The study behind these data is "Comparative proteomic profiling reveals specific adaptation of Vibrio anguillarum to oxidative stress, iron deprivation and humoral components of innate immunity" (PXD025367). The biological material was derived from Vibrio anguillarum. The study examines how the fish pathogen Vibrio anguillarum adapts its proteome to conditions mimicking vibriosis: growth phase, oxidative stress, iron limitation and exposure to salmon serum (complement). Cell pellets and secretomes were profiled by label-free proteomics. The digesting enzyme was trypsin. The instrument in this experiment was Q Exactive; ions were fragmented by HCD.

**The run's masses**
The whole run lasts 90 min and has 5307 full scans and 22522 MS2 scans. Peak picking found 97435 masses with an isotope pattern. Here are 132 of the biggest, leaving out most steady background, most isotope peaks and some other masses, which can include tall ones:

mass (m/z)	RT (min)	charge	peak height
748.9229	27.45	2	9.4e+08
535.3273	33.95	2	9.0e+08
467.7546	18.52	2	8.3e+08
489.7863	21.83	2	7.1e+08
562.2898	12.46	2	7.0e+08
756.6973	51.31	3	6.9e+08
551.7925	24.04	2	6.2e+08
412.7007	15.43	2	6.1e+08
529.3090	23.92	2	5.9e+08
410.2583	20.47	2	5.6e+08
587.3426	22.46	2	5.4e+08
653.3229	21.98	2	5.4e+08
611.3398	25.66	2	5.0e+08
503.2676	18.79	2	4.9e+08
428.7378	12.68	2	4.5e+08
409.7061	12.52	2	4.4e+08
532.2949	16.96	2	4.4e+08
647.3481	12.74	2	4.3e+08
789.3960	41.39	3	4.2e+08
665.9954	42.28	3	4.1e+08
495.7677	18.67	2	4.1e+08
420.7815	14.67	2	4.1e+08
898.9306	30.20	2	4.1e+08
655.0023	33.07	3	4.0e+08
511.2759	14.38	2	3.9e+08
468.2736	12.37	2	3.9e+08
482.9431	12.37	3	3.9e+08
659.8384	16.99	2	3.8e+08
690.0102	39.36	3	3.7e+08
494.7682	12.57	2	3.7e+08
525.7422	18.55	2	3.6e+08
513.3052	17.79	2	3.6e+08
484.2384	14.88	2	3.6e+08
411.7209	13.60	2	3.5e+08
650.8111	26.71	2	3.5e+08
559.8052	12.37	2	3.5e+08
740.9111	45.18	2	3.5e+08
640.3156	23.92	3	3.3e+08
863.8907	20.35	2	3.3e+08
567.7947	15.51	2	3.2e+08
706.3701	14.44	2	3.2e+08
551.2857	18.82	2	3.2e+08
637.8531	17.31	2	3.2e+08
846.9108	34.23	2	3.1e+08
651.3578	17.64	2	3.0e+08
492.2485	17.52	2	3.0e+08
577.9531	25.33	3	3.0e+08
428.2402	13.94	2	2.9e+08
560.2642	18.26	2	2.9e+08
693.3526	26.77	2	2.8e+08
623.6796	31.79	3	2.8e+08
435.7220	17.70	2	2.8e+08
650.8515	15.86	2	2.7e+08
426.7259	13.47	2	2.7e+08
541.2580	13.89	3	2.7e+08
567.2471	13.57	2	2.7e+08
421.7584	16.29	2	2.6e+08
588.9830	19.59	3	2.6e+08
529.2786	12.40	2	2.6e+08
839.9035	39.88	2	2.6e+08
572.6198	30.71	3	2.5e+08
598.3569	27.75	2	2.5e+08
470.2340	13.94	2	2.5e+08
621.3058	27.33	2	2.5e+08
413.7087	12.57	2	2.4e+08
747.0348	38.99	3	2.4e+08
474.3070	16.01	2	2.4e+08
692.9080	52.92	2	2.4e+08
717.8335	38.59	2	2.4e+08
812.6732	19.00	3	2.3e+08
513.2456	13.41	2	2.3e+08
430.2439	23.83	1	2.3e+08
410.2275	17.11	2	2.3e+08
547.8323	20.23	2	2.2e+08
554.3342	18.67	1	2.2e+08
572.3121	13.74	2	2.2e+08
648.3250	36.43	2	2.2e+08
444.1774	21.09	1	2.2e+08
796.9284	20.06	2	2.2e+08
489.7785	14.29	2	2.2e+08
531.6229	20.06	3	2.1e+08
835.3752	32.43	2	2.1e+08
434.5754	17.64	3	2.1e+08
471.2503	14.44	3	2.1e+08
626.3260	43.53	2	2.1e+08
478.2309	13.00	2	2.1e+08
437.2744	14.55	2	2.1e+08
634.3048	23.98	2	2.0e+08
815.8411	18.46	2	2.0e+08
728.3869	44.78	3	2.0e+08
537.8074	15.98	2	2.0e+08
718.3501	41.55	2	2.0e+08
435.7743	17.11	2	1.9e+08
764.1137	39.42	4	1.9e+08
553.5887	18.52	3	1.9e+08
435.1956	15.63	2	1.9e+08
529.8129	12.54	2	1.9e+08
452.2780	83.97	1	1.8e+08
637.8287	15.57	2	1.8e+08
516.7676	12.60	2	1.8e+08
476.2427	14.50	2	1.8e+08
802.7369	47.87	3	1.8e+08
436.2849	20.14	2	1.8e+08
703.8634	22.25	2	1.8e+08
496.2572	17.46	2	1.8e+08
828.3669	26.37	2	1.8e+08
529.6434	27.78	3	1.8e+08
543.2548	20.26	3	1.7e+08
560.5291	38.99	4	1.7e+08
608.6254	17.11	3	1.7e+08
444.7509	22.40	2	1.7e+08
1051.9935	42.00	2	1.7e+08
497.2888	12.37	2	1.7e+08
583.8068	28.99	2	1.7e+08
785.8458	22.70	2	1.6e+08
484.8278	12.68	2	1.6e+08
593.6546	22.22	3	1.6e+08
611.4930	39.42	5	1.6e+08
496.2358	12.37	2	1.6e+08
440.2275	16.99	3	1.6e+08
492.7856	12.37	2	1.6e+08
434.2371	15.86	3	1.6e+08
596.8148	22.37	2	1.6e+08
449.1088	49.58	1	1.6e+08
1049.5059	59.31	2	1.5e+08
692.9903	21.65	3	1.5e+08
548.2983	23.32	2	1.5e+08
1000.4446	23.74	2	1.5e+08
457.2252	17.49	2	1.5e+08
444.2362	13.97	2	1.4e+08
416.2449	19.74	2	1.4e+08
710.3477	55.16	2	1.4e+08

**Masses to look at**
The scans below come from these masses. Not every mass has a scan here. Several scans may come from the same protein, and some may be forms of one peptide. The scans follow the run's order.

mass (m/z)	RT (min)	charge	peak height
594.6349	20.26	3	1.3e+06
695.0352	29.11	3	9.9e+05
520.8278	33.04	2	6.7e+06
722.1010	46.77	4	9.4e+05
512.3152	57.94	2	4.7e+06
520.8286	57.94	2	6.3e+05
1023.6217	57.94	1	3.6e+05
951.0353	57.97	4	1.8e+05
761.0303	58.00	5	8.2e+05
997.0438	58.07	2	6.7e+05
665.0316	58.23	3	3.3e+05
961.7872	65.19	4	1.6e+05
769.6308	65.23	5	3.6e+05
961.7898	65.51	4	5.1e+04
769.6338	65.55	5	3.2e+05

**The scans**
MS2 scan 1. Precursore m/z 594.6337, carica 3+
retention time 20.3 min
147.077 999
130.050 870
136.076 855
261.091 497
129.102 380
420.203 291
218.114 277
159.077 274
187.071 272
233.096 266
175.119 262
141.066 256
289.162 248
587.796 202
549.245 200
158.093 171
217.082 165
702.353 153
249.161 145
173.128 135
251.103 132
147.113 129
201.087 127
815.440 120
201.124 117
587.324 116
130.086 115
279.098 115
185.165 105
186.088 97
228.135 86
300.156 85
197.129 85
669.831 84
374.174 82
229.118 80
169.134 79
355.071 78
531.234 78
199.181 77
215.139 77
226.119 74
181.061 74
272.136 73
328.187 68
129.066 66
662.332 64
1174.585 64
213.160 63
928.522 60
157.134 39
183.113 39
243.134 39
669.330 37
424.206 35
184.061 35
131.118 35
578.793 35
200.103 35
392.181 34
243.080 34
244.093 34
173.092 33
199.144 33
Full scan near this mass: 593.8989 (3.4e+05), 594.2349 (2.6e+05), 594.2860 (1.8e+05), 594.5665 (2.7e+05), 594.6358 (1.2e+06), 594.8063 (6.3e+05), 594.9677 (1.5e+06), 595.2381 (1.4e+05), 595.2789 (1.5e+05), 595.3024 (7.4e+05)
Peptide call: TKDHHEVVLDYLNAQ
Match confidence: 90%
Interpreted peaks: 129.066 (y1-H2O+), 130.050 (y1-NH3+), 136.076 (immonium Y), 147.077 (y1+), 173.092 (b3++), 200.103 (y2-H2O+), 201.087 (y2-NH3+), 218.114 (y2+), 328.187 (internal EVV), 392.181 (internal LDY), 424.206 (b7++), 578.793 (b10-H2O++), 587.796 (b10++), 669.330 (b11++), 1174.585 (b10+)

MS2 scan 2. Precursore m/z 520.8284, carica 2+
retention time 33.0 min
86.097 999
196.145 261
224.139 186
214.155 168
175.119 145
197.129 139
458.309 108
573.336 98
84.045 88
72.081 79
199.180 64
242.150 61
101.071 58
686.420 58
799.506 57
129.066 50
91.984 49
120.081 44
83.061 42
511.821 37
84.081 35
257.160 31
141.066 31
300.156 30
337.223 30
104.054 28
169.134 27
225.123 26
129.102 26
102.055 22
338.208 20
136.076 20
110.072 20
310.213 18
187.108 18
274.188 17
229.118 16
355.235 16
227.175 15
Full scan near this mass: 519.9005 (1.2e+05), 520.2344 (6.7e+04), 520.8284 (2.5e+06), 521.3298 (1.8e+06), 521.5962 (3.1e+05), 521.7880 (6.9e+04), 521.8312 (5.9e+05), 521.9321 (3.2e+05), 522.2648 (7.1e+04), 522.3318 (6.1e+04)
Peptide call: QLIIDAIVR
Match confidence: 99%
Interpreted peaks: 72.081 (immonium V), 84.045 (immonium Q-NH3), 86.097 (immonium L/I), 101.071 (a1+), 175.119 (y1+), 199.180 (internal LI-CO), 214.155 (a2+), 224.139 (b2-H2O+), 225.123 (b2-NH3+), 227.175 (internal LI), 229.118 (internal ID), 242.150 (b2+), 257.160 (y2-NH3+), 274.188 (y2+), 300.156 (internal IDA), 337.223 (b3-H2O+), 338.208 (b3-NH3+), 355.235 (b3+), 458.309 (y4+), 511.821 (prec-H2O++), 573.336 (y5+), 686.420 (y6+), 799.506 (y7+)

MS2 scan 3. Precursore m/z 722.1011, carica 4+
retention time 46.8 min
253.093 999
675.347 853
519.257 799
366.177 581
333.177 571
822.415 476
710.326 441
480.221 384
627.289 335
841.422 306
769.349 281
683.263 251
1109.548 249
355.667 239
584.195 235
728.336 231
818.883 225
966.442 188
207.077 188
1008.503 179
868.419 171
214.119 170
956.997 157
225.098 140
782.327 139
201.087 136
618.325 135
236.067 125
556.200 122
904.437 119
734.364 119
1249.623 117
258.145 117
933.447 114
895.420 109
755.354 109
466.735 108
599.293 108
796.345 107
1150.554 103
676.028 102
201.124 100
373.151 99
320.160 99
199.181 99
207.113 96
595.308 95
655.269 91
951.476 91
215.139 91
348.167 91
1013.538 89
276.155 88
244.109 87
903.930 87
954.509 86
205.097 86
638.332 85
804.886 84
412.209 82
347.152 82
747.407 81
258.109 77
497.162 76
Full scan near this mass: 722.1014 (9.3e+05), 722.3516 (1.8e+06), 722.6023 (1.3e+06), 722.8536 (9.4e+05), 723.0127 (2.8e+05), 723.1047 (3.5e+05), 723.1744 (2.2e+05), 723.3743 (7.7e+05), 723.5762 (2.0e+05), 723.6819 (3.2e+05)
Peptide call: DHLNFTLLSDEDHVVAEQFGVWGEK
Match confidence: 99%
Interpreted peaks: 201.087 (internal AE), 201.124 (internal LS), 205.097 (internal FG), 215.139 (internal TL), 225.098 (a2+), 244.109 (internal WG), 253.093 (b2+), 258.109 (internal EQ), 258.145 (y2-H2O+), 276.155 (y2+), 333.177 (y3+), 348.167 (b3-H2O+), 355.667 (b6-H2O++), 366.177 (b3+), 373.151 (internal WGE), 412.209 (b7-H2O++), 466.735 (y8-H2O++), 480.221 (b4+), 497.162 (internal DEDH), 519.257 (y4+), 599.293 (a5+), 618.325 (y5+), 627.289 (b5+), 675.347 (y6+), 710.326 (b6-H2O+), 728.336 (b6+), 769.349 (b13++), 818.883 (b14++), 822.415 (y7+), 841.422 (b7+), 868.419 (b15++), 895.420 (b16-NH3++), 903.930 (b16++), 904.437 (b16++ isotope), 933.447 (y8-NH3+), 954.509 (b8+), 966.442 (y17++), 1150.554 (y10+), 1249.623 (y11+)

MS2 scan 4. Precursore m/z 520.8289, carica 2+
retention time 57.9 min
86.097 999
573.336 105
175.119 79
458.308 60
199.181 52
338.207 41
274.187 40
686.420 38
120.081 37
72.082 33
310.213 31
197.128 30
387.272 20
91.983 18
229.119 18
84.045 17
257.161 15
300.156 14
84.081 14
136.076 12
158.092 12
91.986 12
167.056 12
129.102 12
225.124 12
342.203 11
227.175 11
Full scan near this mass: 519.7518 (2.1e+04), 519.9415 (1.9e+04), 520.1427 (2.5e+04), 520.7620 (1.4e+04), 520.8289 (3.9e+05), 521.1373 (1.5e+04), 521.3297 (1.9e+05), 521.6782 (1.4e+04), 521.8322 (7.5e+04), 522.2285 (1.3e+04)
Same precursor as scan 2, but 25 min later. The peaks in common include that scan's y1+, y2+, y4+, y5+ and y6+.
Peptide call: QLIIDAIVR
Match confidence: 99%
Interpreted peaks: 72.082 (immonium V), 84.045 (immonium Q-NH3), 86.097 (immonium L/I), 158.092 (y1-NH3+), 175.119 (y1+), 199.181 (internal LI-CO), 225.124 (b2-NH3+), 227.175 (internal LI), 229.119 (internal ID), 257.161 (y2-NH3+), 274.187 (y2+), 300.156 (internal IDA), 338.207 (b3-NH3+), 342.203 (internal IID), 387.272 (y3+), 458.308 (y4+), 573.336 (y5+), 686.420 (y6+)

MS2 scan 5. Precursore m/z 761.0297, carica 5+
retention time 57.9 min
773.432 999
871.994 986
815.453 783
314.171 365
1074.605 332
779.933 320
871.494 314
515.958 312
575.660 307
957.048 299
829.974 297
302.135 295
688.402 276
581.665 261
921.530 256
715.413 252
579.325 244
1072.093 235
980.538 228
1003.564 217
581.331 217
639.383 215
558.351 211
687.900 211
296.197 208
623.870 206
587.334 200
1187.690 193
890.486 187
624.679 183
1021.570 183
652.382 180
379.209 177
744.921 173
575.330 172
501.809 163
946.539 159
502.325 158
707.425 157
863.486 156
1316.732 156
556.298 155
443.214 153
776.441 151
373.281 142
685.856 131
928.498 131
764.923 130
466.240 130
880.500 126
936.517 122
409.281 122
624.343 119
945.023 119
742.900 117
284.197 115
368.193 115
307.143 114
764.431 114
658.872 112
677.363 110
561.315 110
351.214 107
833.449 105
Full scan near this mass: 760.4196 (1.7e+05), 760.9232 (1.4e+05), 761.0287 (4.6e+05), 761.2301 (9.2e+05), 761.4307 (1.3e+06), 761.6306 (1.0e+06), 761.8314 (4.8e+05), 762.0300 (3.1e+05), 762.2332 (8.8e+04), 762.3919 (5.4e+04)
Peptide call: GLAHSLKPVVLMGANGLTEAVLAEIEIALNHHELIK
Match confidence: 99%
Interpreted peaks: 284.197 (internal AVL), 296.197 (internal PVV), 302.135 (internal TEA), 314.171 (internal LAE), 351.214 (a4+), 373.281 (y3+), 379.209 (b4+), 409.281 (internal PVVL), 443.214 (internal AEIE), 466.240 (b5+), 501.809 (b10++), 502.325 (y4+), 515.958 (b16+++), 558.351 (b11++), 561.315 (b6-H2O+), 579.325 (b6+), 581.665 (y15+++), 587.334 (b18+++), 623.870 (b12++), 639.383 (y5+), 652.382 (b13++), 658.872 (y11++), 687.900 (b14++), 688.402 (b14++ isotope), 707.425 (b7+), 715.413 (y12++), 744.921 (b15++), 764.431 (b16-H2O++), 764.923 (b16-NH3++), 773.432 (b16++), 776.441 (y6+), 779.933 (y13++), 815.453 (y14++), 829.974 (b17++), 863.486 (y15-NH3++), 871.494 (b18-H2O++), 871.994 (y15++), 880.500 (b18++), 890.486 (y7+), 921.530 (y16++), 945.023 (b19++), 957.048 (y17++), 980.538 (b20++), 1003.564 (y8+), 1021.570 (y18++), 1072.093 (y19++), 1074.605 (y9+), 1187.690 (y10+), 1316.732 (y11+)

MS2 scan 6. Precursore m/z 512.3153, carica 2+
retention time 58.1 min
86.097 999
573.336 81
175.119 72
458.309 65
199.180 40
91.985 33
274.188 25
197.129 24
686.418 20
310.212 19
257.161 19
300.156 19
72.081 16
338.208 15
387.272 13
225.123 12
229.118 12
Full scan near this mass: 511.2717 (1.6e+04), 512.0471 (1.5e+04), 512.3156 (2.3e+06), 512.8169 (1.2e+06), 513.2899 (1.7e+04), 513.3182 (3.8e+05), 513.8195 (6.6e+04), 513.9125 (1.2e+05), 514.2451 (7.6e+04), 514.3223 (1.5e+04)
Compared with scan 2, this peptide measures about 17.03 Da lighter. Recurring here: scan 2's y1+, y2+, y4+, y5+ and y6+. Shifted by that mass: scan 2's b2+ to 225.123, b3+ to 338.208.
Peptide call: [Gln->pyro-Glu]-QLIIDAIVR
Match confidence: 99%
Interpreted peaks: 72.081 (immonium V), 86.097 (immonium L/I), 175.119 (y1+), 197.129 (a2+), 225.123 (b2+), 229.118 (internal ID), 257.161 (y2-NH3+), 274.188 (y2+), 300.156 (internal IDA), 310.212 (a3+), 338.208 (b3+), 387.272 (y3+), 458.309 (y4+), 573.336 (y5+), 686.418 (y6+)

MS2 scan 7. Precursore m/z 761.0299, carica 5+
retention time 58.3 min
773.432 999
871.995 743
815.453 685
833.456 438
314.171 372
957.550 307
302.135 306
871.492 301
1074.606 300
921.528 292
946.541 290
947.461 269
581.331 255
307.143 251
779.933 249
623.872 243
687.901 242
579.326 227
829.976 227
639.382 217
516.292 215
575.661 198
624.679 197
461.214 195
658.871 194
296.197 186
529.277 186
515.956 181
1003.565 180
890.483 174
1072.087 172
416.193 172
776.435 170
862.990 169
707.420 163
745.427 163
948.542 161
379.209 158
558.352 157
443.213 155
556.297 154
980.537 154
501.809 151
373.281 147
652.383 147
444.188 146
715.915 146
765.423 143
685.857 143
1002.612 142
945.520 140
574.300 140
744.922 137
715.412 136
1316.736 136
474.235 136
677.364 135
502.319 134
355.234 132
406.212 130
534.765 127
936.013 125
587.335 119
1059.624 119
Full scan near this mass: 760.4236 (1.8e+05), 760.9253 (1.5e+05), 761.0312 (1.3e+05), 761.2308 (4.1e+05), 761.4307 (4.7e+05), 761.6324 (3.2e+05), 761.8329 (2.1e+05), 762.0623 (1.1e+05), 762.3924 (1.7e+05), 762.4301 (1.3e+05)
Same precursor as scan 5 and at about the same time. The peaks in common include scan 5's y11+, y11++, y12++, y13++, y14++, y15++, y16++ and y19++.
Peptide call: GLAHSLKPVVLMGANGLTEAVLAEIEIALNHHELIK
Match confidence: 99%
Interpreted peaks: 296.197 (internal PVV), 302.135 (internal TEA), 314.171 (internal LAE), 355.234 (internal AVLA), 373.281 (y3+), 379.209 (b4+), 443.213 (internal AEIE), 501.809 (b10++), 502.319 (y4+), 515.956 (b16+++), 516.292 (b16+++ isotope), 558.352 (b11++), 579.326 (b6+), 587.335 (b18+++), 623.872 (b12++), 639.382 (y5+), 652.383 (b13++), 658.871 (y11++), 687.901 (b14++), 707.420 (b7+), 715.412 (y12++), 715.915 (y12++ isotope), 744.922 (b15++), 745.427 (b15++ isotope), 773.432 (b16++), 776.435 (y6+), 779.933 (y13++), 815.453 (y14++), 829.976 (b17++), 833.456 (y23+++), 862.990 (y15-H2O++), 871.492 (b18-H2O++), 871.995 (y15++), 890.483 (y7+), 921.528 (y16++), 936.013 (b19-H2O++), 948.542 (y17-NH3++), 980.537 (b20++), 1002.612 (b10+), 1003.565 (y8+), 1072.087 (y19++), 1074.606 (y9+), 1316.736 (y11+)

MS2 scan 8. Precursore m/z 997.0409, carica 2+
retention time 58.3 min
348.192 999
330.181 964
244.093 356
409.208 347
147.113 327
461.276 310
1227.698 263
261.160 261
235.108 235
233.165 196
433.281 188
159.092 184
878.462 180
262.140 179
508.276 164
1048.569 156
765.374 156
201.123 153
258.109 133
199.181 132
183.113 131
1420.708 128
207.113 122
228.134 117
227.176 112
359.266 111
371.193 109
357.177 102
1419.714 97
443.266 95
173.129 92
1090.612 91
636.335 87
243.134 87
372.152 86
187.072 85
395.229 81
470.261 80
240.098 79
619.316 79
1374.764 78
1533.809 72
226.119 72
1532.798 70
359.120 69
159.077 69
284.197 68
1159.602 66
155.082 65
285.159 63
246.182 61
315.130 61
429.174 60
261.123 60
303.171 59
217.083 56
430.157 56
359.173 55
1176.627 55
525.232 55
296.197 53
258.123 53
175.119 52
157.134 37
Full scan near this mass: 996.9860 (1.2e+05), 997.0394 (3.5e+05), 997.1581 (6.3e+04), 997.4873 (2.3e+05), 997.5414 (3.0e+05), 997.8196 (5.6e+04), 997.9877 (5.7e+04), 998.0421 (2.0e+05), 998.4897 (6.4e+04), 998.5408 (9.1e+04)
Peptide call: ISFLINEQGIIEQVFDK
Match confidence: 99%
Interpreted peaks: 147.113 (y1+), 173.129 (a2+), 183.113 (b2-H2O+), 199.181 (internal LI-CO), 201.123 (b2+), 207.113 (internal SF-CO), 227.176 (internal LI), 228.134 (internal IN), 233.165 (internal FL-CO), 235.108 (internal SF), 240.098 (internal EQ-H2O), 243.134 (internal IE), 258.109 (internal EQ), 261.160 (internal FL), 262.140 (y2+), 284.197 (internal GII), 330.181 (b3-H2O+), 348.192 (b3+), 357.177 (internal INE), 371.193 (internal IEQ), 372.152 (internal NEQ), 409.208 (y3+), 429.174 (internal NEQG), 433.281 (a4+), 443.266 (b4-H2O+), 461.276 (b4+), 470.261 (internal LINE), 508.276 (y4+), 636.335 (y5+), 765.374 (y6+), 878.462 (y7+), 1048.569 (y9+), 1159.602 (y10-NH3+), 1176.627 (y10+), 1419.714 (y12+), 1420.708 (y12+ isotope), 1532.798 (y13+), 1533.809 (y13+ isotope)
Further peaks fit a co-eluting peptide: AGDADGDGMIGIDEFAVLVK, 2+, precursor 996.99. Ions: 244.093 (b3+), 246.182 (y2+), 315.130 (b4+), 359.266 (y3+), 430.157 (b5+), 1090.612 (y10+)

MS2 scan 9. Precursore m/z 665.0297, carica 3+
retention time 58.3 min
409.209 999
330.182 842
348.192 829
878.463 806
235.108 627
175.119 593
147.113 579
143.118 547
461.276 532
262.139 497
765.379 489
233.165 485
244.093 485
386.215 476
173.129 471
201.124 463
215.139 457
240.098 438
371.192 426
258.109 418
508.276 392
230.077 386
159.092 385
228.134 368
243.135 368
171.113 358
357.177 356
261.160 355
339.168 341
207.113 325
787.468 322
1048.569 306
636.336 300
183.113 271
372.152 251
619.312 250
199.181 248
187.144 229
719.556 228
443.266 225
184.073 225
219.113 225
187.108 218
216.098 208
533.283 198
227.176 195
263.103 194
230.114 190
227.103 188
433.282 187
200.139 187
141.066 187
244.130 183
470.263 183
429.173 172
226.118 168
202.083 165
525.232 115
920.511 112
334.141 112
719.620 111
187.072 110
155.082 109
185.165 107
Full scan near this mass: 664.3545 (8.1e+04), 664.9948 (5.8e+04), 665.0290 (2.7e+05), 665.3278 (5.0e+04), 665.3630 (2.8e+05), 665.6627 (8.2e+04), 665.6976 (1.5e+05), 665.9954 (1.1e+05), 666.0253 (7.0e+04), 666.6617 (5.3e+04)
The same neutral mass as scan 8, in a different charge state and at about the same time. Recurring here: scan 8's y1+, y2+, y3+, y4+, y5+, y6+, y7+ and y9+.
Peptide call: ISFLINEQGIIEQVFDK
Match confidence: 99%
Interpreted peaks: 147.113 (y1+), 173.129 (a2+), 183.113 (b2-H2O+), 201.124 (b2+), 244.130 (y2-H2O+), 262.139 (y2+), 330.182 (b3-H2O+), 339.168 (internal INE-H2O), 348.192 (b3+), 357.177 (internal INE), 371.192 (internal IEQ), 372.152 (internal NEQ), 409.209 (y3+), 429.173 (internal NEQG), 433.282 (a4+), 443.266 (b4-H2O+), 461.276 (b4+), 470.263 (internal LINE), 508.276 (y4+), 619.312 (y5-NH3+), 636.336 (y5+), 765.379 (y6+), 878.463 (y7+), 1048.569 (y9+)

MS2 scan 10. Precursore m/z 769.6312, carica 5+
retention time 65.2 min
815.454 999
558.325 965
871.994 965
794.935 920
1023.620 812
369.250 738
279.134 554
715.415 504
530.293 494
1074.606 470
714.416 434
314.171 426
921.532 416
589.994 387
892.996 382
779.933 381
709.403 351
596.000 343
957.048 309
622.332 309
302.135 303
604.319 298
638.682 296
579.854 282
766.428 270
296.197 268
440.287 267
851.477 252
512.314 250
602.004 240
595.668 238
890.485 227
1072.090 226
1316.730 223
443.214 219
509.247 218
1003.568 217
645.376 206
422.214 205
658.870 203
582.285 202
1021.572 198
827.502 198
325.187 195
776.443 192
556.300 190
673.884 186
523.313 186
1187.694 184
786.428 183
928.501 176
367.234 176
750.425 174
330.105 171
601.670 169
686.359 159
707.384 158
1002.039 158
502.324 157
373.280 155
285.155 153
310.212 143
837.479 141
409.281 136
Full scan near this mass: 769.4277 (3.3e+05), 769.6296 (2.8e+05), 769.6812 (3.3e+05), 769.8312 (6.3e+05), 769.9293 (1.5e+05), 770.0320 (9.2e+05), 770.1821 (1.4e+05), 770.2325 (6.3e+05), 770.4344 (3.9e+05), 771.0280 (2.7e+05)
Against scan 7, this peptide measures about 43.01 Da heavier. Shared peaks include that scan's y11+, y11++, y12++, y13++, y14++, y15++, y16++ and y19++. Shifted by that mass, divided by the ion's charge: that scan's b4+ to 422.214, b6+ to 622.332, b7+ to 750.425, b10++ to 523.313, b11++ to 579.854.
Peptide call: [Carbamyl]-GLAHSLKPVVLMGANGLTEAVLAEIEIALNHHELIK
Match confidence: 85%
Alternatives: other, probability 15%
Interpreted peaks: 285.155 (b3+), 296.197 (internal PVV), 302.135 (internal TEA), 314.171 (internal LAE), 373.280 (y3+), 409.281 (internal PVVL), 422.214 (b4+), 443.214 (internal AEIE), 502.324 (y4+), 509.247 (b5+), 523.313 (b10++), 530.293 (b16+++), 579.854 (b11++), 601.670 (b18+++), 602.004 (b18+++ isotope), 604.319 (b6-H2O+), 622.332 (b6+), 645.376 (b12++), 658.870 (y11++), 673.884 (b13++), 709.403 (b14++), 715.415 (y12++), 750.425 (b7+), 766.428 (b15++), 776.443 (y6+), 779.933 (y13++), 786.428 (b16-NH3++), 794.935 (b16++), 815.454 (y14++), 851.477 (b17++), 871.994 (y15++), 890.485 (y7+), 892.996 (b18-H2O++), 921.532 (y16++), 957.048 (y17++), 1002.039 (b20++), 1003.568 (y8+), 1021.572 (y18++), 1072.090 (y19++), 1074.606 (y9+), 1187.694 (y10+), 1316.730 (y11+)

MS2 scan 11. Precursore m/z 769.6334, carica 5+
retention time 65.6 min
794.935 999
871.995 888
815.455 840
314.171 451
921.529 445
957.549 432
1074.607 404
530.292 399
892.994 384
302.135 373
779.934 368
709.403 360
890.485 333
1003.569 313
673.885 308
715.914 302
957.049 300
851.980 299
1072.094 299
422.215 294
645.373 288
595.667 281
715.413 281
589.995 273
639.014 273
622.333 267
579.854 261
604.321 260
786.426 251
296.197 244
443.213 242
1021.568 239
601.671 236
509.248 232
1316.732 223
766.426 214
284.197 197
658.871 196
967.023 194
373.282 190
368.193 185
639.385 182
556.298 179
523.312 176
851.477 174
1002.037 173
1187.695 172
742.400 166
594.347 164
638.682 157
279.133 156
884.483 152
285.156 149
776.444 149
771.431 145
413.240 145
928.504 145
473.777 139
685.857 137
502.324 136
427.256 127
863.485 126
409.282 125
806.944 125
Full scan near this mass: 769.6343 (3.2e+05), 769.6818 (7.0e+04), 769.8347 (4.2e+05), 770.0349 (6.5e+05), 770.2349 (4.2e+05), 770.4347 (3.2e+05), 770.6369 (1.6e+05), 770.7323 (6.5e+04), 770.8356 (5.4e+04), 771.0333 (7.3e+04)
The same precursor as scan 10 and at about the same time. Recurring here: that scan's y12++, y13++, y14++, y15++, y16++, y17++, y18++ and y19++.
Peptide call: [Carbamyl]-GLAHSLKPVVLMGANGLTEAVLAEIEIALNHHELIK
Match confidence: 90%
Interpreted peaks: 284.197 (internal AVL), 285.156 (b3+), 296.197 (internal PVV), 302.135 (internal TEA), 314.171 (internal LAE), 373.282 (y3+), 409.282 (internal PVVL), 413.240 (internal EAVL), 422.215 (b4+), 427.256 (internal LAEI), 443.213 (internal AEIE), 473.777 (b9++), 502.324 (y4+), 509.248 (b5+), 523.312 (b10++), 530.292 (b16+++), 579.854 (b11++), 594.347 (y10++), 601.671 (b18+++), 604.321 (b6-H2O+), 622.333 (b6+), 639.385 (y5+), 645.373 (b12++), 658.871 (y11++), 673.885 (b13++), 709.403 (b14++), 715.413 (y12++), 715.914 (y12++ isotope), 766.426 (b15++), 776.444 (y6+), 779.934 (y13++), 786.426 (b16-NH3++), 794.935 (b16++), 806.944 (y14-NH3++), 815.455 (y14++), 851.477 (b17++), 851.980 (b17++ isotope), 863.485 (y15-NH3++), 871.995 (y15++), 890.485 (y7+), 892.994 (b18-H2O++), 921.529 (y16++), 957.049 (y17++), 957.549 (y17++ isotope), 1002.037 (b20++), 1003.569 (y8+), 1021.568 (y18++), 1072.094 (y19++), 1074.607 (y9+), 1187.695 (y10+), 1316.732 (y11+)

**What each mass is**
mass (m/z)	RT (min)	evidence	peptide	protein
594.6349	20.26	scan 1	TKDHHEVVLDYLNAQ	thioredoxin-dependent peroxiredoxin (A0AAW4AUH4)
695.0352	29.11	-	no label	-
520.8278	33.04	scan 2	QLIIDAIVR	yhbY
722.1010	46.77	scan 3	DHLNFTLLSDEDHVVAEQFGVWGEK	thioredoxin-dependent peroxiredoxin (A0AAW4AUH4)
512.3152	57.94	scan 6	[Gln->pyro-Glu]-QLIIDAIVR	yhbY
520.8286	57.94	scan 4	QLIIDAIVR	yhbY
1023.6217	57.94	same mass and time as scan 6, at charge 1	[Gln->pyro-Glu]-QLIIDAIVR	yhbY
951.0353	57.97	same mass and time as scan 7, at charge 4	GLAHSLKPVVLMGANGLTEAVLAEIEIALNHHELIK	yhbY
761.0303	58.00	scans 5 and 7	GLAHSLKPVVLMGANGLTEAVLAEIEIALNHHELIK	yhbY
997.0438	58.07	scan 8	ISFLINEQGIIEQVFDK	thioredoxin-dependent peroxiredoxin (A0AAW4AUH4)
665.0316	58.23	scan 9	ISFLINEQGIIEQVFDK	thioredoxin-dependent peroxiredoxin (A0AAW4AUH4)
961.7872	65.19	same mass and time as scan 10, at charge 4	[Carbamyl]-GLAHSLKPVVLMGANGLTEAVLAEIEIALNHHELIK	yhbY
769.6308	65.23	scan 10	[Carbamyl]-GLAHSLKPVVLMGANGLTEAVLAEIEIALNHHELIK	yhbY
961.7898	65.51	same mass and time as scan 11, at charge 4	[Carbamyl]-GLAHSLKPVVLMGANGLTEAVLAEIEIALNHHELIK	yhbY
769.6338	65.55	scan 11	[Carbamyl]-GLAHSLKPVVLMGANGLTEAVLAEIEIALNHHELIK	yhbY

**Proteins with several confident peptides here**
- Scans 1, 3, 8 and 9: 3 peptides of thioredoxin-dependent peroxiredoxin (EAY07_04620, A0AAW4AUH4). These scans cover residues 85-109, 122-138 and 141-155 of its 155 residues.
- Scans 2, 4, 5, 6, 7, 10 and 11: 2 peptides of Ribosome assembly RNA-binding protein YhbY (yhbY, A0A191W1R6). These scans cover residues 13-48 and 60-68 of its 98 residues.